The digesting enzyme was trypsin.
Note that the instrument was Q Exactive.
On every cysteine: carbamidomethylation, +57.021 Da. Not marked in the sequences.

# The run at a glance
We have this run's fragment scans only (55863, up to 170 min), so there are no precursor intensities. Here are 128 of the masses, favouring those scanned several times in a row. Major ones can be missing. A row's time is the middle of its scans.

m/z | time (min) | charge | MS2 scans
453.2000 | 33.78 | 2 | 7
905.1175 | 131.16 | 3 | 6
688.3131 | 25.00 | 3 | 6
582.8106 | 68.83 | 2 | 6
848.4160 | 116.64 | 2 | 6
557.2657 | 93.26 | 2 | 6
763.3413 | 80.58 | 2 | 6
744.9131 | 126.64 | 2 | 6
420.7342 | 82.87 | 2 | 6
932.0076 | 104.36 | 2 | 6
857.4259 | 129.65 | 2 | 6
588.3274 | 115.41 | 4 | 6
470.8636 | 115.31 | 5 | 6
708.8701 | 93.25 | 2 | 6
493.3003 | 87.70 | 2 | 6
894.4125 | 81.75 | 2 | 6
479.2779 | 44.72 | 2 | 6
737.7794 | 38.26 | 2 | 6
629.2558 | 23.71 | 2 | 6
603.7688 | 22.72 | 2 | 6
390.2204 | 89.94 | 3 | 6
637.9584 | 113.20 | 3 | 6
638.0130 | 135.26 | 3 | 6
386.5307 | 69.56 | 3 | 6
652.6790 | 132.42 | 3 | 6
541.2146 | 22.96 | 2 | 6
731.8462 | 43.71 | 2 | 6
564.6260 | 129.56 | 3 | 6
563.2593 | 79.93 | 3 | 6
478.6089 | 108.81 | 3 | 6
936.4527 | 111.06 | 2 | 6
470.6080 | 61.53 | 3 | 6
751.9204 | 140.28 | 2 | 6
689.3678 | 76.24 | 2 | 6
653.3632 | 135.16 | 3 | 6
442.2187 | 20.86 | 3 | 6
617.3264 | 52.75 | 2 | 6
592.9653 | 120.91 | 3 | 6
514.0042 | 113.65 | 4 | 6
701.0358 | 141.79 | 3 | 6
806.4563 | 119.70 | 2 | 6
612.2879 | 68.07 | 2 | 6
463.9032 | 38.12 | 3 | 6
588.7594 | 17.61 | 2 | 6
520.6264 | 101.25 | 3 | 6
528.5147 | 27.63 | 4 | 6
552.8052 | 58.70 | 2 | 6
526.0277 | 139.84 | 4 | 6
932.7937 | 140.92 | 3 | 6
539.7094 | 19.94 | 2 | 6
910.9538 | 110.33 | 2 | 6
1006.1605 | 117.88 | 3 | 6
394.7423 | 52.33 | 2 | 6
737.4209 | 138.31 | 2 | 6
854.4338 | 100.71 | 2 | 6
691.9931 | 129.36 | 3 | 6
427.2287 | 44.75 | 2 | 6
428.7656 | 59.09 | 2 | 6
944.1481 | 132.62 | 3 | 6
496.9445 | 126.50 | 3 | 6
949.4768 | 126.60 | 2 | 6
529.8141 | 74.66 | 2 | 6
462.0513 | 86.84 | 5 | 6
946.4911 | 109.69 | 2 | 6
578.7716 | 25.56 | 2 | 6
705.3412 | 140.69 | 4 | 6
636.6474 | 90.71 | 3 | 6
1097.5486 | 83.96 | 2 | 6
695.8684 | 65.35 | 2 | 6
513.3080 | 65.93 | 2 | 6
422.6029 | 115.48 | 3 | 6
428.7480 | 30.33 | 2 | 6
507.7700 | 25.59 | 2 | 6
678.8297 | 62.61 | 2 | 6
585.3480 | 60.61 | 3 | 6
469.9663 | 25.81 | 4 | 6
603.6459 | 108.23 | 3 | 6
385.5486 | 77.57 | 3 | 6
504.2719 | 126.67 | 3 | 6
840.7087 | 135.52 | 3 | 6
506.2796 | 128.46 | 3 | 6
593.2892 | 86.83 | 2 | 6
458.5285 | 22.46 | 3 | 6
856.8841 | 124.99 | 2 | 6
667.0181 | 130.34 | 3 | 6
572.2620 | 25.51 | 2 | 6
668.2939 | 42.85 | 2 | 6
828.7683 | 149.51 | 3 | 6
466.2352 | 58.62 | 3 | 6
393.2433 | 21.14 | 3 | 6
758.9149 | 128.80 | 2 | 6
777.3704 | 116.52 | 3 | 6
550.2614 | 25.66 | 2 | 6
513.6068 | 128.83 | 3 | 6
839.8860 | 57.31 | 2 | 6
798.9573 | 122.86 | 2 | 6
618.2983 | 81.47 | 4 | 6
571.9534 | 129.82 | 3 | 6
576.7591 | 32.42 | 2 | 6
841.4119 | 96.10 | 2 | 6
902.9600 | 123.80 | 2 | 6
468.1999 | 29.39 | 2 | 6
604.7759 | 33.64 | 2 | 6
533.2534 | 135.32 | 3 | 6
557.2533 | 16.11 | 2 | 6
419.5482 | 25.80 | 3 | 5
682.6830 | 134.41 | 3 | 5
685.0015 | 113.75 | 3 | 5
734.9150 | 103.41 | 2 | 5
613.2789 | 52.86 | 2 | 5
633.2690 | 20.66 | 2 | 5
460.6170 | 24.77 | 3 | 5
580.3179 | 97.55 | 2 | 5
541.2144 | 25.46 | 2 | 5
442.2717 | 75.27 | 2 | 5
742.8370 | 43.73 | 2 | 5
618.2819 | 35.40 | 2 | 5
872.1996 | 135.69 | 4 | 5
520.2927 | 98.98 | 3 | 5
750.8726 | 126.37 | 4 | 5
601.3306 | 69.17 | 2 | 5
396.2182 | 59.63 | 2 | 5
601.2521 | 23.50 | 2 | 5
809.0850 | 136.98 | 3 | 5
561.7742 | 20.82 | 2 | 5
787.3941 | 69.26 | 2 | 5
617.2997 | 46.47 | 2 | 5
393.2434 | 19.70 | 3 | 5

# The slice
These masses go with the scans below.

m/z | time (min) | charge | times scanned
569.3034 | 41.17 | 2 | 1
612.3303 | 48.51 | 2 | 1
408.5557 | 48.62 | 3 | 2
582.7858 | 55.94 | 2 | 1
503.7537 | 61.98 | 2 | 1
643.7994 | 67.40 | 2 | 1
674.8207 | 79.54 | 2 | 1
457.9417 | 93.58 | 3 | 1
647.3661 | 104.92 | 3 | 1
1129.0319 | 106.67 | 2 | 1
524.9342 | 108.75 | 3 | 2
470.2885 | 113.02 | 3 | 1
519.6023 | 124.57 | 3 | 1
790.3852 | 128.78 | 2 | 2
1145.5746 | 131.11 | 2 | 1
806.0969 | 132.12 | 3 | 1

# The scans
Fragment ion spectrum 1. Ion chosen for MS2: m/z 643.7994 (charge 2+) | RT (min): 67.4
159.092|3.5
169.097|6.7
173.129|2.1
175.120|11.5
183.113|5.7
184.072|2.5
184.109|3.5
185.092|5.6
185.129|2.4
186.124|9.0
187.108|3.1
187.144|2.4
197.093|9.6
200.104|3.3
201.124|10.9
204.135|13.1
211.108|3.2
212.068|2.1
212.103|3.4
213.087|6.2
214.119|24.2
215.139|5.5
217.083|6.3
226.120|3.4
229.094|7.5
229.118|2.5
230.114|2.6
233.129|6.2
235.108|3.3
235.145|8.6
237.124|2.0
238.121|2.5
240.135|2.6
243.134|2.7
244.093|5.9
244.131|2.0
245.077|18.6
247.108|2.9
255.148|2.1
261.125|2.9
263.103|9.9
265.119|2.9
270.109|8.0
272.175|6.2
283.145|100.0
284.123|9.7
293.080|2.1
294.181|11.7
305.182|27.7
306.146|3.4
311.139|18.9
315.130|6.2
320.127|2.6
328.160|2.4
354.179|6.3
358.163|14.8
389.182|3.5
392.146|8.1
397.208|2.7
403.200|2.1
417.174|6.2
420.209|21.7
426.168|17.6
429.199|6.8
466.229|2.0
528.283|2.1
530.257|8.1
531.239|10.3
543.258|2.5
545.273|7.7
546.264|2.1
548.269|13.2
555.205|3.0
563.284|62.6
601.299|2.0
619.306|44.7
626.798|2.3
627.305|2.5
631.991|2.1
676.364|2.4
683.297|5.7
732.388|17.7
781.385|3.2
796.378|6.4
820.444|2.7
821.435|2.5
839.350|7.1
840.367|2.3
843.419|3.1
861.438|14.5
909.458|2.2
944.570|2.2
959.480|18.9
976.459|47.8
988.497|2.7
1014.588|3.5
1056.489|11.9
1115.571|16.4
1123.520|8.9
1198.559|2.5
Fragment matches: 185.129 -> IA internal | 186.124 -> y2-H2O | 187.108 -> y2-NH3 | 200.104 -> AQ internal | 204.135 -> y2 | 215.139 -> EI-CO internal | 217.083 -> DT internal | 235.108 -> FD-CO internal | 243.134 -> EI internal | 244.093 -> QD internal | 245.077 -> DE internal | 263.103 -> FD internal | 283.145 -> a2 | 305.182 -> y3 | 311.139 -> b2 | 315.130 -> AQD internal | 358.163 -> DEI internal | 392.146 -> FDE internal | 420.209 -> y4 | 426.168 -> b3 | 429.199 -> DEIA internal | 530.257 -> y5-H2O | 531.239 -> y5-NH3 | 548.269 -> y5 | 555.205 -> b4 | 601.299 -> y6-H2O | 619.306 -> y6 | 732.388 -> y7 | 843.419 -> y8-H2O | 861.438 -> y8 | 976.459 -> y9 | 1123.520 -> y10
Top hit: YFDEIAQDTGK
Confidence: very high

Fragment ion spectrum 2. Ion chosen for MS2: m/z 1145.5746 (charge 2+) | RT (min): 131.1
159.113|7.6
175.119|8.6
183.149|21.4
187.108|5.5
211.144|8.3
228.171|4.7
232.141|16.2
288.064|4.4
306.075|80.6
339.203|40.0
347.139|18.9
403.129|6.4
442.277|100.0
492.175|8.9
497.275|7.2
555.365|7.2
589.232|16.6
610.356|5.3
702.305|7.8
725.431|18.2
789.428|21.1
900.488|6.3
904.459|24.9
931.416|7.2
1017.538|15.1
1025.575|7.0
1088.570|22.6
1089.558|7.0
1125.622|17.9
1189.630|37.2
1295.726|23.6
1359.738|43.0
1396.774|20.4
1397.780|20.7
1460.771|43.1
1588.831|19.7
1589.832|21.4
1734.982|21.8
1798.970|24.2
Fragment matches: none
Top hit: unassigned

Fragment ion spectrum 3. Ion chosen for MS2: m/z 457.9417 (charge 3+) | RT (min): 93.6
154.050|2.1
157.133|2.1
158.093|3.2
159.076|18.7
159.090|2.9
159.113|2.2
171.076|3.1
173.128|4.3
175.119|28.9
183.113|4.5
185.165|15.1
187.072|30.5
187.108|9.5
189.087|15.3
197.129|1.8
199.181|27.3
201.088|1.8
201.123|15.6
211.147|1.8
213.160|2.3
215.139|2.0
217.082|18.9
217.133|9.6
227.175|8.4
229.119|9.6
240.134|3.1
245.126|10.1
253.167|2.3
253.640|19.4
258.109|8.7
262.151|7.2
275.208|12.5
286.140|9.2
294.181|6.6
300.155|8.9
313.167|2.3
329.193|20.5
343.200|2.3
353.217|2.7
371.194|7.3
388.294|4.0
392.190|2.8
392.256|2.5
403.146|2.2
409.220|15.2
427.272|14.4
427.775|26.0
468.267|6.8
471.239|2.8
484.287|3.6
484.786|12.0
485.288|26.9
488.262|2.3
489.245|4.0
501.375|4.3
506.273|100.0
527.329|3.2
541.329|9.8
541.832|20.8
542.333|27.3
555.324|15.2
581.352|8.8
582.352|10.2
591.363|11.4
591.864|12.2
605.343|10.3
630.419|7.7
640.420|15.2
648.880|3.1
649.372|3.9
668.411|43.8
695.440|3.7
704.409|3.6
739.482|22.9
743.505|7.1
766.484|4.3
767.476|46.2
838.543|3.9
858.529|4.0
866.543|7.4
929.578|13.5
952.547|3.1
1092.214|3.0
Fragment matches: 158.093 -> y1-NH3 | 175.119 -> y1 | 185.165 -> a2 | 213.160 -> b2 | 245.126 -> y2-NH3 | 253.640 -> y4²⁺ | 262.151 -> y2 | 300.155 -> DAI internal | 392.190 -> y3-NH3 | 409.220 -> y3 | 484.287 -> b4 | 488.262 -> y4-H2O | 489.245 -> y4-NH3 | 506.273 -> y4 | 527.329 -> a5 | 555.324 -> b5 | 605.343 -> y5 | 668.411 -> b6 | 704.409 -> y6 | 739.482 -> a7 | 767.476 -> b7 | 866.543 -> b8
Top hit: VLRDAIVVPFSR
Confidence: very high

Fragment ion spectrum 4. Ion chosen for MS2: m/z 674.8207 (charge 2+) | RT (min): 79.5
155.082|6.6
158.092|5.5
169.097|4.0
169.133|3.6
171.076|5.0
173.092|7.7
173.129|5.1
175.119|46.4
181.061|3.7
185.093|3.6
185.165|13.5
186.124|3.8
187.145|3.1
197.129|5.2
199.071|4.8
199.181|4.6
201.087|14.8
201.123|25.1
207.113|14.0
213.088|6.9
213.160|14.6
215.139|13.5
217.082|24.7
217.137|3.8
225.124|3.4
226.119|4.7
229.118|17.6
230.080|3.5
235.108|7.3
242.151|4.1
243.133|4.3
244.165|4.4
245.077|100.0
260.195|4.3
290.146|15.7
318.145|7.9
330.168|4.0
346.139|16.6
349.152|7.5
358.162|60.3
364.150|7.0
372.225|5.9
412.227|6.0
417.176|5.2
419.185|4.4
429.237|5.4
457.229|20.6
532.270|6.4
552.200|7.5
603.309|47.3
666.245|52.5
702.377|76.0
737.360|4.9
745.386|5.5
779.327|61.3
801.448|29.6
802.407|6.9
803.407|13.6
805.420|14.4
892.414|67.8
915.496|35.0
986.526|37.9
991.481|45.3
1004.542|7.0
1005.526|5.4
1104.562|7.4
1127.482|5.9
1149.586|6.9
Fragment matches: 158.092 -> y1-NH3 | 175.119 -> y1 | 185.165 -> IV-CO internal | 213.160 -> IV internal | 215.139 -> EI-CO internal | 217.082 -> a2 | 225.124 -> EI-H2O internal | 243.133 -> EI internal | 245.077 -> b2 | 330.168 -> a3 | 358.162 -> b3 | 429.237 -> a4 | 457.229 -> b4 | 552.200 -> y4 | 666.245 -> y5 | 779.327 -> y6 | 892.414 -> y7 | 991.481 -> y8 | 1104.562 -> y9
Top hit: DEIVLINCCGR
Confidence: very high

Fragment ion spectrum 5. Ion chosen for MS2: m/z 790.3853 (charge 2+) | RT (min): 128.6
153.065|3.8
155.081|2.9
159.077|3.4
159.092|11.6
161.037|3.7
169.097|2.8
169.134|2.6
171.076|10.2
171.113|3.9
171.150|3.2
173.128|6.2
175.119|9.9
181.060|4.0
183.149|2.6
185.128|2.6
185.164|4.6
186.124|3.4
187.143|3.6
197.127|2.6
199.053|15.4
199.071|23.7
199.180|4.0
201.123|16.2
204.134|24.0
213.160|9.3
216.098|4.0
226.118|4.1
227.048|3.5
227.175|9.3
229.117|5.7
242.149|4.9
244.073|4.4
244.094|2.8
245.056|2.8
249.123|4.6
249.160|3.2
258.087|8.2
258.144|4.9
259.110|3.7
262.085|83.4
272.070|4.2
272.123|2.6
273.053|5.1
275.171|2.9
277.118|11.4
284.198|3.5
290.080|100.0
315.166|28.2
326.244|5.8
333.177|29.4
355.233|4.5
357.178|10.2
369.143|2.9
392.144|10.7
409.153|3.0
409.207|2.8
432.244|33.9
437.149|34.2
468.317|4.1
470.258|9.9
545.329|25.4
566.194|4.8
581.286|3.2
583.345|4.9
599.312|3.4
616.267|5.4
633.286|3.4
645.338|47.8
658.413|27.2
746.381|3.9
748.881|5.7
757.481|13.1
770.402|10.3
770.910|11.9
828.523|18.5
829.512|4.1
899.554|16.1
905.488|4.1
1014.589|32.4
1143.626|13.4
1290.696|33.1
Fragment matches: 171.113 -> AV internal | 185.164 -> VL-CO internal | 186.124 -> y2-H2O | 199.180 -> LL-CO internal | 201.123 -> VE-CO internal | 204.134 -> y2 | 213.160 -> VL internal | 227.175 -> LL internal | 229.117 -> VE internal | 242.149 -> AAV internal | 249.123 -> EF-CO internal | 259.110 -> EF-H2O internal | 262.085 -> a2 | 272.070 -> b2-H2O | 277.118 -> EF internal | 284.198 -> AVL internal | 290.080 -> b2 | 315.166 -> y3-H2O | 326.244 -> VLL internal | 333.177 -> y3 | 355.233 -> AAVL internal | 357.178 -> DAAV internal | 392.144 -> FED internal | 409.153 -> a3 | 432.244 -> y4 | 437.149 -> b3 | 545.329 -> y5 | 566.194 -> b4 | 658.413 -> y6 | 757.481 -> y7 | 828.523 -> y8 | 899.554 -> y9 | 1014.589 -> y10 | 1143.626 -> y11 | 1290.696 -> y12
Top hit: CEFEDAAVLLVEGK
Confidence: very high

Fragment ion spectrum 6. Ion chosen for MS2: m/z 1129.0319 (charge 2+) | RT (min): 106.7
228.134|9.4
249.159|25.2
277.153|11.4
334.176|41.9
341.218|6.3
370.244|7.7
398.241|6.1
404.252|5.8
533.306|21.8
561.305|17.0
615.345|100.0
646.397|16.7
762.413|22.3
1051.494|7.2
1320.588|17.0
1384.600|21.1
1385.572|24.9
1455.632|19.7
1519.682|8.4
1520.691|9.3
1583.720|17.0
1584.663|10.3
Fragment matches: 228.134 -> GLG internal | 249.159 -> a2 | 277.153 -> b2 | 334.176 -> b3 | 341.218 -> LGGI internal | 404.252 -> y4 | 533.306 -> a6 | 561.305 -> b6 | 615.345 -> y6 | 762.413 -> y7 | 1051.494 -> y9 | 1320.588 -> y12-CH4SO | 1384.600 -> y12 | 1455.632 -> y13 | 1519.682 -> y14-CH4SO | 1520.691 -> y14-CH4SO+i
Top hit: IYGLGGIQAGEM[Oxidation]CEFPNSGIK
Confidence: high

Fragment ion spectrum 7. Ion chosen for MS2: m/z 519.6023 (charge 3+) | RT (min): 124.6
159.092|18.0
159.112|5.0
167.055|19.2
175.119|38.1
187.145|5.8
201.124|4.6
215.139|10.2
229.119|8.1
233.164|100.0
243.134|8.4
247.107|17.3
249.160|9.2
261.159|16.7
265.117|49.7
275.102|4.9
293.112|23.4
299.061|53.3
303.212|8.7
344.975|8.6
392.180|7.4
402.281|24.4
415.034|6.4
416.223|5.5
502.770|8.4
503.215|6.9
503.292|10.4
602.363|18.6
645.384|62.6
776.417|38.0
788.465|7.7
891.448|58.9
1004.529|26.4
Fragment matches: 159.092 -> immonium W | 175.119 -> y1 | 201.124 -> LD-CO internal | 215.139 -> LE-CO internal | 229.119 -> LD internal | 233.164 -> a2 | 243.134 -> LE internal | 261.159 -> b2 | 265.117 -> EY-CO internal | 275.102 -> EY-H2O internal | 293.112 -> EY internal | 303.212 -> y2 | 392.180 -> YLD internal | 402.281 -> y3 | 502.770 -> y8²⁺ | 645.384 -> y5 | 776.417 -> y6 | 891.448 -> y7 | 1004.529 -> y8
Top hit: FLEYLDMGWVKR
Confidence: very high

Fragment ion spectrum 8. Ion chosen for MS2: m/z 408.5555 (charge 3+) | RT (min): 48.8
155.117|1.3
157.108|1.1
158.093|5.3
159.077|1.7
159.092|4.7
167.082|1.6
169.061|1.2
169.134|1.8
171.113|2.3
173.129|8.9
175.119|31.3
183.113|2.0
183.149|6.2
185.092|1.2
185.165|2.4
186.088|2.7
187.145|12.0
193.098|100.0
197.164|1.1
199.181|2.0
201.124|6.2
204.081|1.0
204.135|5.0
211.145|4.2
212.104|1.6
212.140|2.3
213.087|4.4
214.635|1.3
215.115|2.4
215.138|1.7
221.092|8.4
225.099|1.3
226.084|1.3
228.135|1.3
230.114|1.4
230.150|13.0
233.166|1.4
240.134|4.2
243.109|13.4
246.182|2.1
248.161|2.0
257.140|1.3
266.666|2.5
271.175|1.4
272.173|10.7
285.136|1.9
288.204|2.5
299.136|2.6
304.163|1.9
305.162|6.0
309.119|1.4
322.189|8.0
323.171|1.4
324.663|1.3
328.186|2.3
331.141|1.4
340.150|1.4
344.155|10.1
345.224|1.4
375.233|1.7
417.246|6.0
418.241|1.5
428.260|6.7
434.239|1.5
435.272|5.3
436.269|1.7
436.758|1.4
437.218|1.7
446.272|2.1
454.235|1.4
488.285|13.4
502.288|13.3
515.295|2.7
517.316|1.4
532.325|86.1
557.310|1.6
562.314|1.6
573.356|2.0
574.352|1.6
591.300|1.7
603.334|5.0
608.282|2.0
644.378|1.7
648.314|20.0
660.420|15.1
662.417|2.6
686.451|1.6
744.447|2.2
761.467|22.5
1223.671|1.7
Fragment matches: 157.108 -> y1-H2O | 158.093 -> y1-NH3 | 175.119 -> y1 | 183.149 -> PI-CO internal | 186.088 -> GQ internal | 193.098 -> a2 | 211.145 -> PI internal | 212.104 -> QT-H2O internal | 212.140 -> TK-H2O internal | 221.092 -> b2 | 230.114 -> QT internal | 230.150 -> TK internal | 243.109 -> GGQ internal | 266.666 -> y4²⁺ | 305.162 -> y2-NH3 | 322.189 -> y2 | 344.155 -> GGQT internal | 418.241 -> y3-NH3 | 435.272 -> y3 | 436.758 -> y7-NH3²⁺ | 502.288 -> y9²⁺ | 515.295 -> y4-NH3 | 532.325 -> y4 | 660.420 -> y5 | 744.447 -> y6-NH3 | 761.467 -> y6
Top hit: GYGGQTKPIFR
Confidence: very high

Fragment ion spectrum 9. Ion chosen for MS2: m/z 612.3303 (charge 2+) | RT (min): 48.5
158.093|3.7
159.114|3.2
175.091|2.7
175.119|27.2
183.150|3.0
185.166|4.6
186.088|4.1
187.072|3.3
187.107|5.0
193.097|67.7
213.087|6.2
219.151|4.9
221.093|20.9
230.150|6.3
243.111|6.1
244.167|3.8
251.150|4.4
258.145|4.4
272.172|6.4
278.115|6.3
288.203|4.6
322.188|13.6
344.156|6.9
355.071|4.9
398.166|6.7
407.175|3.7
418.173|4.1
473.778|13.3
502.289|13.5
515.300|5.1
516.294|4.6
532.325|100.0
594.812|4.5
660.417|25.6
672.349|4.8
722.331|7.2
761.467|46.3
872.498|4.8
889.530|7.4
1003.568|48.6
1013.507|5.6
Same neutral mass as scan 8, at another charge and at about the same time. Recurring here: that scan's b2, y1, y2, y4, y5, y6 and y9²⁺.
Fragment matches: 158.093 -> y1-NH3 | 175.119 -> y1 | 186.088 -> GQ internal | 193.097 -> a2 | 221.093 -> b2 | 230.150 -> TK internal | 243.111 -> GGQ internal | 278.115 -> b3 | 322.188 -> y2 | 344.156 -> GGQT internal | 473.778 -> y8²⁺ | 502.289 -> y9²⁺ | 515.300 -> y4-NH3 | 532.325 -> y4 | 660.417 -> y5 | 761.467 -> y6 | 872.498 -> y7-NH3 | 889.530 -> y7 | 1003.568 -> y9
Top hit: GYGGQTKPIFR
Confidence: very high

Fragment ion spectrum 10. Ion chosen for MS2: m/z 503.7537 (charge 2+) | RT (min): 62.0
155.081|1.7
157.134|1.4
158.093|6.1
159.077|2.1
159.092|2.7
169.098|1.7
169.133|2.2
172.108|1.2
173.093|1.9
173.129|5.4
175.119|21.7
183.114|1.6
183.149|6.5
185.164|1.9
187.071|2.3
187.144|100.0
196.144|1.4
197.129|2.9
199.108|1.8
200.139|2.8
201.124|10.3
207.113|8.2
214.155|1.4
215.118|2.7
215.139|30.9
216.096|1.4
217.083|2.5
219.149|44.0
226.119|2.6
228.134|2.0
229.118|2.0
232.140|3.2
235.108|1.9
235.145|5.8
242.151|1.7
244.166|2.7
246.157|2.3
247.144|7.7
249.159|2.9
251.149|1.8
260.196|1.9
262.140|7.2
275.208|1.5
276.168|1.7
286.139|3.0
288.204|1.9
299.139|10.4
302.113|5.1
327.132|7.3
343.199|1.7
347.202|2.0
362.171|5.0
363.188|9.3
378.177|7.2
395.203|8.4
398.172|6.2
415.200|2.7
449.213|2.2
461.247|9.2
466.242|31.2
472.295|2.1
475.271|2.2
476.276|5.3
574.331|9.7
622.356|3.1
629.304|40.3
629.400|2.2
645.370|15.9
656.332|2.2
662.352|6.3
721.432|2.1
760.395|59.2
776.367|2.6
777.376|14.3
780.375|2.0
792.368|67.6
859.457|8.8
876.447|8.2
Fragment matches: 158.093 -> y1-NH3 | 175.119 -> y1 | 187.144 -> a2 | 197.129 -> b2-H2O | 207.113 -> YA-CO internal | 215.139 -> b2 | 232.140 -> y2 | 235.108 -> YA internal | 299.139 -> YY-CO internal | 327.132 -> YY internal | 378.177 -> y3-NH3 | 395.203 -> y3 | 398.172 -> YYA internal | 449.213 -> y4-NH3 | 466.242 -> y4 | 629.304 -> y5 | 792.368 -> y6
Top hit: TLYYAYGR
Confidence: high

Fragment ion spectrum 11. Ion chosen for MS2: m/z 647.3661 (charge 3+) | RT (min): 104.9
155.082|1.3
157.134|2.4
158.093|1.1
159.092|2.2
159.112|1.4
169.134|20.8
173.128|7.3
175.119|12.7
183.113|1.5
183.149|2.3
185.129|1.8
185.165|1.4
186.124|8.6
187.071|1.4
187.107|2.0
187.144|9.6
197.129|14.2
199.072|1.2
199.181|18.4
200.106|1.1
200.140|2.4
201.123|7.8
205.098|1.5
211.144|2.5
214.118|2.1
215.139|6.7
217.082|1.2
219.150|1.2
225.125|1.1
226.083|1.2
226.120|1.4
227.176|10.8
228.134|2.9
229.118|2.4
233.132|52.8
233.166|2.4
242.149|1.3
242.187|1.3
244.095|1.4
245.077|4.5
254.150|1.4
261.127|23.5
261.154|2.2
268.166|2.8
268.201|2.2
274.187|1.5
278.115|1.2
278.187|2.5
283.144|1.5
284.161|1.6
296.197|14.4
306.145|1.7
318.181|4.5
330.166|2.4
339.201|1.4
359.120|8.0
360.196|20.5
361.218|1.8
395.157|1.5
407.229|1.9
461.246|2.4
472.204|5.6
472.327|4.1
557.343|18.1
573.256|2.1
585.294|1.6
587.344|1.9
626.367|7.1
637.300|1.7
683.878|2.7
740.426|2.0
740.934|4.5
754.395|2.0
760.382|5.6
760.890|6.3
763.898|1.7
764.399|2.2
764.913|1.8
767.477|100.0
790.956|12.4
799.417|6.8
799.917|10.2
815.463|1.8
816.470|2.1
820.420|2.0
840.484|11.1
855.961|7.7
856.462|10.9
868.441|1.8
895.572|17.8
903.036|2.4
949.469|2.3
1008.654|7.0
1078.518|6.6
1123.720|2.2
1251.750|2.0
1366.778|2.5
Fragment matches: 158.093 -> y1-NH3 | 159.112 -> VS-CO internal | 173.128 -> VT-CO internal | 175.119 -> y1 | 183.113 -> VT-H2O internal | 183.149 -> PL-CO internal | 187.107 -> VS internal | 197.129 -> b2-CH4SO | 201.123 -> VT internal | 211.144 -> PL internal | 217.082 -> DE-CO internal | 233.132 -> a2 | 242.149 -> QL internal | 242.187 -> LK internal | 245.077 -> DE internal | 261.127 -> b2 | 274.187 -> y2 | 284.161 -> PVS internal | 296.197 -> b3-CH4SO | 360.196 -> b3 | 361.218 -> y3 | 461.246 -> b4 | 472.204 -> VDEQ internal | 557.343 -> y5 | 740.426 -> y13²⁺ | 767.477 -> y7 | 790.956 -> y14²⁺ | 840.484 -> y15²⁺ | 868.441 -> b8-CH4SO | 895.572 -> y8 | 1008.654 -> y9
Top hit: M[Oxidation]LVTVDEQLKPLPVSVR
Confidence: very high

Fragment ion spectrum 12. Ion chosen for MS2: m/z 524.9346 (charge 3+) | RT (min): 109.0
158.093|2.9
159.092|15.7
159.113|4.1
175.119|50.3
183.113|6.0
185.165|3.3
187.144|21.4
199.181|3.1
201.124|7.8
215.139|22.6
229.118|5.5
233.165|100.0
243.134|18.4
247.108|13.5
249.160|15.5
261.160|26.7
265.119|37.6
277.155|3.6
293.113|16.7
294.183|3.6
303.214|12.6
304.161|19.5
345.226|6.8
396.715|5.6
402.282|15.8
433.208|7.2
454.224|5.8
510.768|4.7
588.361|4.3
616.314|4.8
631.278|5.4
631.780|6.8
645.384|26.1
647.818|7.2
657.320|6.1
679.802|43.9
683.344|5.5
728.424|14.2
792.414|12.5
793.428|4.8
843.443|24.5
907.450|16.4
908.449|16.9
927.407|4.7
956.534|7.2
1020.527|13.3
Against scan 7, this peptide measures about 16.00 Da heavier. The peaks in common include scan 7's b2, y1, y2, y3 and y5. Moved by the same mass, divided by the ion's charge: that scan's y6 to 792.414, y7 to 907.450, y8 to 1020.527, y8²⁺ to 510.768.
Fragment matches: 158.093 -> y1-NH3 | 159.092 -> immonium W | 175.119 -> y1 | 201.124 -> LD-CO internal | 215.139 -> LE-CO internal | 229.118 -> LD internal | 233.165 -> a2 | 243.134 -> LE internal | 249.160 -> YL-CO internal | 261.160 -> b2 | 265.119 -> EY-CO internal | 277.155 -> YL internal | 293.113 -> EY internal | 303.214 -> y2 | 396.715 -> y6²⁺ | 402.282 -> y3 | 454.224 -> y7²⁺ | 510.768 -> y8²⁺ | 588.361 -> y4 | 645.384 -> y5 | 647.818 -> y10-H2O²⁺ | 728.424 -> y6-CH4SO | 792.414 -> y6 | 843.443 -> y7-CH4SO | 907.450 -> y7 | 908.449 -> y7+i | 956.534 -> y8-CH4SO | 1020.527 -> y8
Top hit: FLEYLDM[Oxidation]GWVKR
Confidence: very high

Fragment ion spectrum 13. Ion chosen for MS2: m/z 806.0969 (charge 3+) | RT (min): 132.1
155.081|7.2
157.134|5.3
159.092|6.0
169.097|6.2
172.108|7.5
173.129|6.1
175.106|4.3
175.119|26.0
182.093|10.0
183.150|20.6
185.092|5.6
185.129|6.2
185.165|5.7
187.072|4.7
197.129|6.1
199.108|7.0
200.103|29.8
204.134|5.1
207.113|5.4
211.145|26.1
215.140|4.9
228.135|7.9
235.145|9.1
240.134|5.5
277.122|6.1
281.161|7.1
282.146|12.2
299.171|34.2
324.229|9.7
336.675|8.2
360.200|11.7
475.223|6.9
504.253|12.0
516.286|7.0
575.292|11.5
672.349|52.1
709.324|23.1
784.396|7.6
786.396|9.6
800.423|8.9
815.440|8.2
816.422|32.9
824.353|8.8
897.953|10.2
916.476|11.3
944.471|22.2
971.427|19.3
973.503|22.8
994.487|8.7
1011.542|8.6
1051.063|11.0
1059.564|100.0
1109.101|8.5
Fragment matches: 172.108 -> a2 | 175.119 -> y1 | 182.093 -> b2-H2O | 183.150 -> PL-CO internal | 185.092 -> SP internal | 197.129 -> VP internal | 200.103 -> b2 | 211.145 -> PL internal | 281.161 -> b3-H2O | 282.146 -> b3-NH3 | 299.171 -> b3 | 324.229 -> PLL internal | 516.286 -> y5 | 800.423 -> p-NH3³⁺ | 815.440 -> y8 | 816.422 -> y16²⁺ | 897.953 -> y17²⁺ | 916.476 -> y9 | 973.503 -> y10 | 1051.063 -> y20-NH3²⁺ | 1059.564 -> y20²⁺ | 1109.101 -> y21²⁺
Top hit: QAVPLLYPESPLIGTGLEAQAAR and a sodium ion in place of a proton (+21.982 Da), position not fixed by the fragments
Confidence: very low
Not ruled out: QAVPLLYPESPLIGTGIEAQAAR with a sodium ion in place of a proton (+21.982 Da); the site is not settled - very low

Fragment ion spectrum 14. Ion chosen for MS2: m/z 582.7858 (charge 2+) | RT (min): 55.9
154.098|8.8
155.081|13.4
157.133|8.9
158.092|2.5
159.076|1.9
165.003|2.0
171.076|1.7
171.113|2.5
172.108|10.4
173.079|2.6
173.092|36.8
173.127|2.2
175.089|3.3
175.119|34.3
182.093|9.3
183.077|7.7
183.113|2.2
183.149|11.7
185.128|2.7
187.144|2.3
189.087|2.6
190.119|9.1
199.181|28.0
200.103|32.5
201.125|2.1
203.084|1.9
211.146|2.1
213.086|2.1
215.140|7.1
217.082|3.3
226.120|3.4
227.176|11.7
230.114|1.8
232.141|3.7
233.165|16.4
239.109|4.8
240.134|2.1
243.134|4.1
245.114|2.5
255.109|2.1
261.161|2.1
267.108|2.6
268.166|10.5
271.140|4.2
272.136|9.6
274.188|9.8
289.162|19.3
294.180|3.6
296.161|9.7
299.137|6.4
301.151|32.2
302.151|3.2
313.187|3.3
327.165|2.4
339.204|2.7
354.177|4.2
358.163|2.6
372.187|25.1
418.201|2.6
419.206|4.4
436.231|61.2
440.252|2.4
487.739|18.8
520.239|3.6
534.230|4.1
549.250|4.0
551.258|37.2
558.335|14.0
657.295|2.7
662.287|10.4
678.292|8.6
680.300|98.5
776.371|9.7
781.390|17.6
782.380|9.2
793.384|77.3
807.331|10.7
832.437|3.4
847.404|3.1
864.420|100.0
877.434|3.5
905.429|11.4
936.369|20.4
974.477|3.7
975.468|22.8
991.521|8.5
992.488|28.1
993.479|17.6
Fragment matches: 155.081 -> b2-H2O | 157.133 -> AI-CO internal | 158.092 -> y1-NH3 | 172.108 -> AQ-CO internal | 173.092 -> b2 | 175.119 -> y1 | 185.128 -> AI internal | 200.103 -> AQ internal | 215.140 -> IE-CO internal | 243.134 -> IE internal | 271.140 -> AQA internal | 272.136 -> y2-NH3 | 289.162 -> y2 | 301.151 -> b3 | 313.187 -> QAI internal | 354.177 -> b4-H2O | 358.163 -> IED internal | 372.187 -> b4 | 419.206 -> y3-NH3 | 436.231 -> y3 | 487.739 -> y8-H2O²⁺ | 534.230 -> y4-NH3 | 551.258 -> y4 | 662.287 -> y5-H2O | 680.300 -> y5 | 793.384 -> y6 | 864.420 -> y7 | 974.477 -> y8-H2O | 992.488 -> y8
Top hit: TAQAIEDFNR
Confidence: very high

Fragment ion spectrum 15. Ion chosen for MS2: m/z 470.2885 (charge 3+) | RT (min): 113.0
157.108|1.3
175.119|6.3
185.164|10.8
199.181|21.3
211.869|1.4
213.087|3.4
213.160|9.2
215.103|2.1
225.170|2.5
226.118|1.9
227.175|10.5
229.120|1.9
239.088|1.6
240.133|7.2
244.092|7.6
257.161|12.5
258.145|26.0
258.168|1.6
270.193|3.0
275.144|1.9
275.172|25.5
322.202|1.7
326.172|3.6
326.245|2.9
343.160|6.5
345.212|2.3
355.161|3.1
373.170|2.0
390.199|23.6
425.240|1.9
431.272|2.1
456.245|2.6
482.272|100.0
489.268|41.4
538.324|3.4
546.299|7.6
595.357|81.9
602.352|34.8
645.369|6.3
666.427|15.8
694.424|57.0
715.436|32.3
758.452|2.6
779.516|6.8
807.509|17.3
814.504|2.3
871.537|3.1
Fragment matches: 175.119 -> b3-H2O²⁺ | 185.164 -> LV-CO internal | 199.181 -> LI-CO internal | 213.087 -> PD internal | 213.160 -> LV internal | 215.103 -> VD internal | 227.175 -> LI internal | 229.120 -> DL internal | 244.092 -> DQ internal | 257.161 -> y2-H2O | 258.145 -> y2-NH3 | 270.193 -> b2 | 275.172 -> y2 | 326.172 -> LPD internal | 326.245 -> LVL internal | 343.160 -> VDQ internal | 373.170 -> y3-NH3 | 390.199 -> y3 | 425.240 -> PDLV internal | 456.245 -> IVDQ internal | 482.272 -> b4 | 489.268 -> y4 | 538.324 -> PDLVL internal | 595.357 -> b5 | 602.352 -> y5 | 666.427 -> a6 | 694.424 -> b6 | 715.436 -> y6 | 779.516 -> a7 | 807.509 -> b7 | 814.504 -> y7
Top hit: RLPDLVLIVDQK
Confidence: very high

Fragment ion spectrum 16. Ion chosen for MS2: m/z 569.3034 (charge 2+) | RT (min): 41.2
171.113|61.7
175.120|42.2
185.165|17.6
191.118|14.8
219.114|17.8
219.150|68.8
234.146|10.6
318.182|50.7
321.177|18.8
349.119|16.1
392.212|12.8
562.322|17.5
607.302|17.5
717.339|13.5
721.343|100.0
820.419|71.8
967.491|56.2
Fragment matches: 171.113 -> b2 | 191.118 -> AF-CO internal | 219.114 -> AF internal | 234.146 -> y2 | 318.182 -> b3 | 321.177 -> y3 | 392.212 -> y4 | 607.302 -> y6 | 721.343 -> y7 | 820.419 -> y8 | 967.491 -> y9
Top hit: VAFVNNTASSK
Confidence: high

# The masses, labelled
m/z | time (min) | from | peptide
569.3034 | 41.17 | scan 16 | VAFVNNTASSK
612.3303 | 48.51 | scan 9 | GYGGQTKPIFR
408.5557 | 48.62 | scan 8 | GYGGQTKPIFR
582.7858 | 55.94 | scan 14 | TAQAIEDFNR
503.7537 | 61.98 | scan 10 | TLYYAYGR
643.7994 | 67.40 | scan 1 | YFDEIAQDTGK
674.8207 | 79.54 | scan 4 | DEIVLINCCGR
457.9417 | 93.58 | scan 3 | VLRDAIVVPFSR
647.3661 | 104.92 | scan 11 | M[Oxidation]LVTVDEQLKPLPVSVR
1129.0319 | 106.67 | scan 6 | IYGLGGIQAGEM[Oxidation]CEFPNSGIK
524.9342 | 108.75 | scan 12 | FLEYLDM[Oxidation]GWVKR
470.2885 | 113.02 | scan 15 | RLPDLVLIVDQK
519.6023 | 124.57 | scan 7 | FLEYLDMGWVKR
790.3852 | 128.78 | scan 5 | CEFEDAAVLLVEGK
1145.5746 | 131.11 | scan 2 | unlabelled
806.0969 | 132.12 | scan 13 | QAVPLLYPESPLIGTGLEAQAAR, carrying a sodium ion in place of a proton (+21.982 Da) at an undetermined site (only a guess)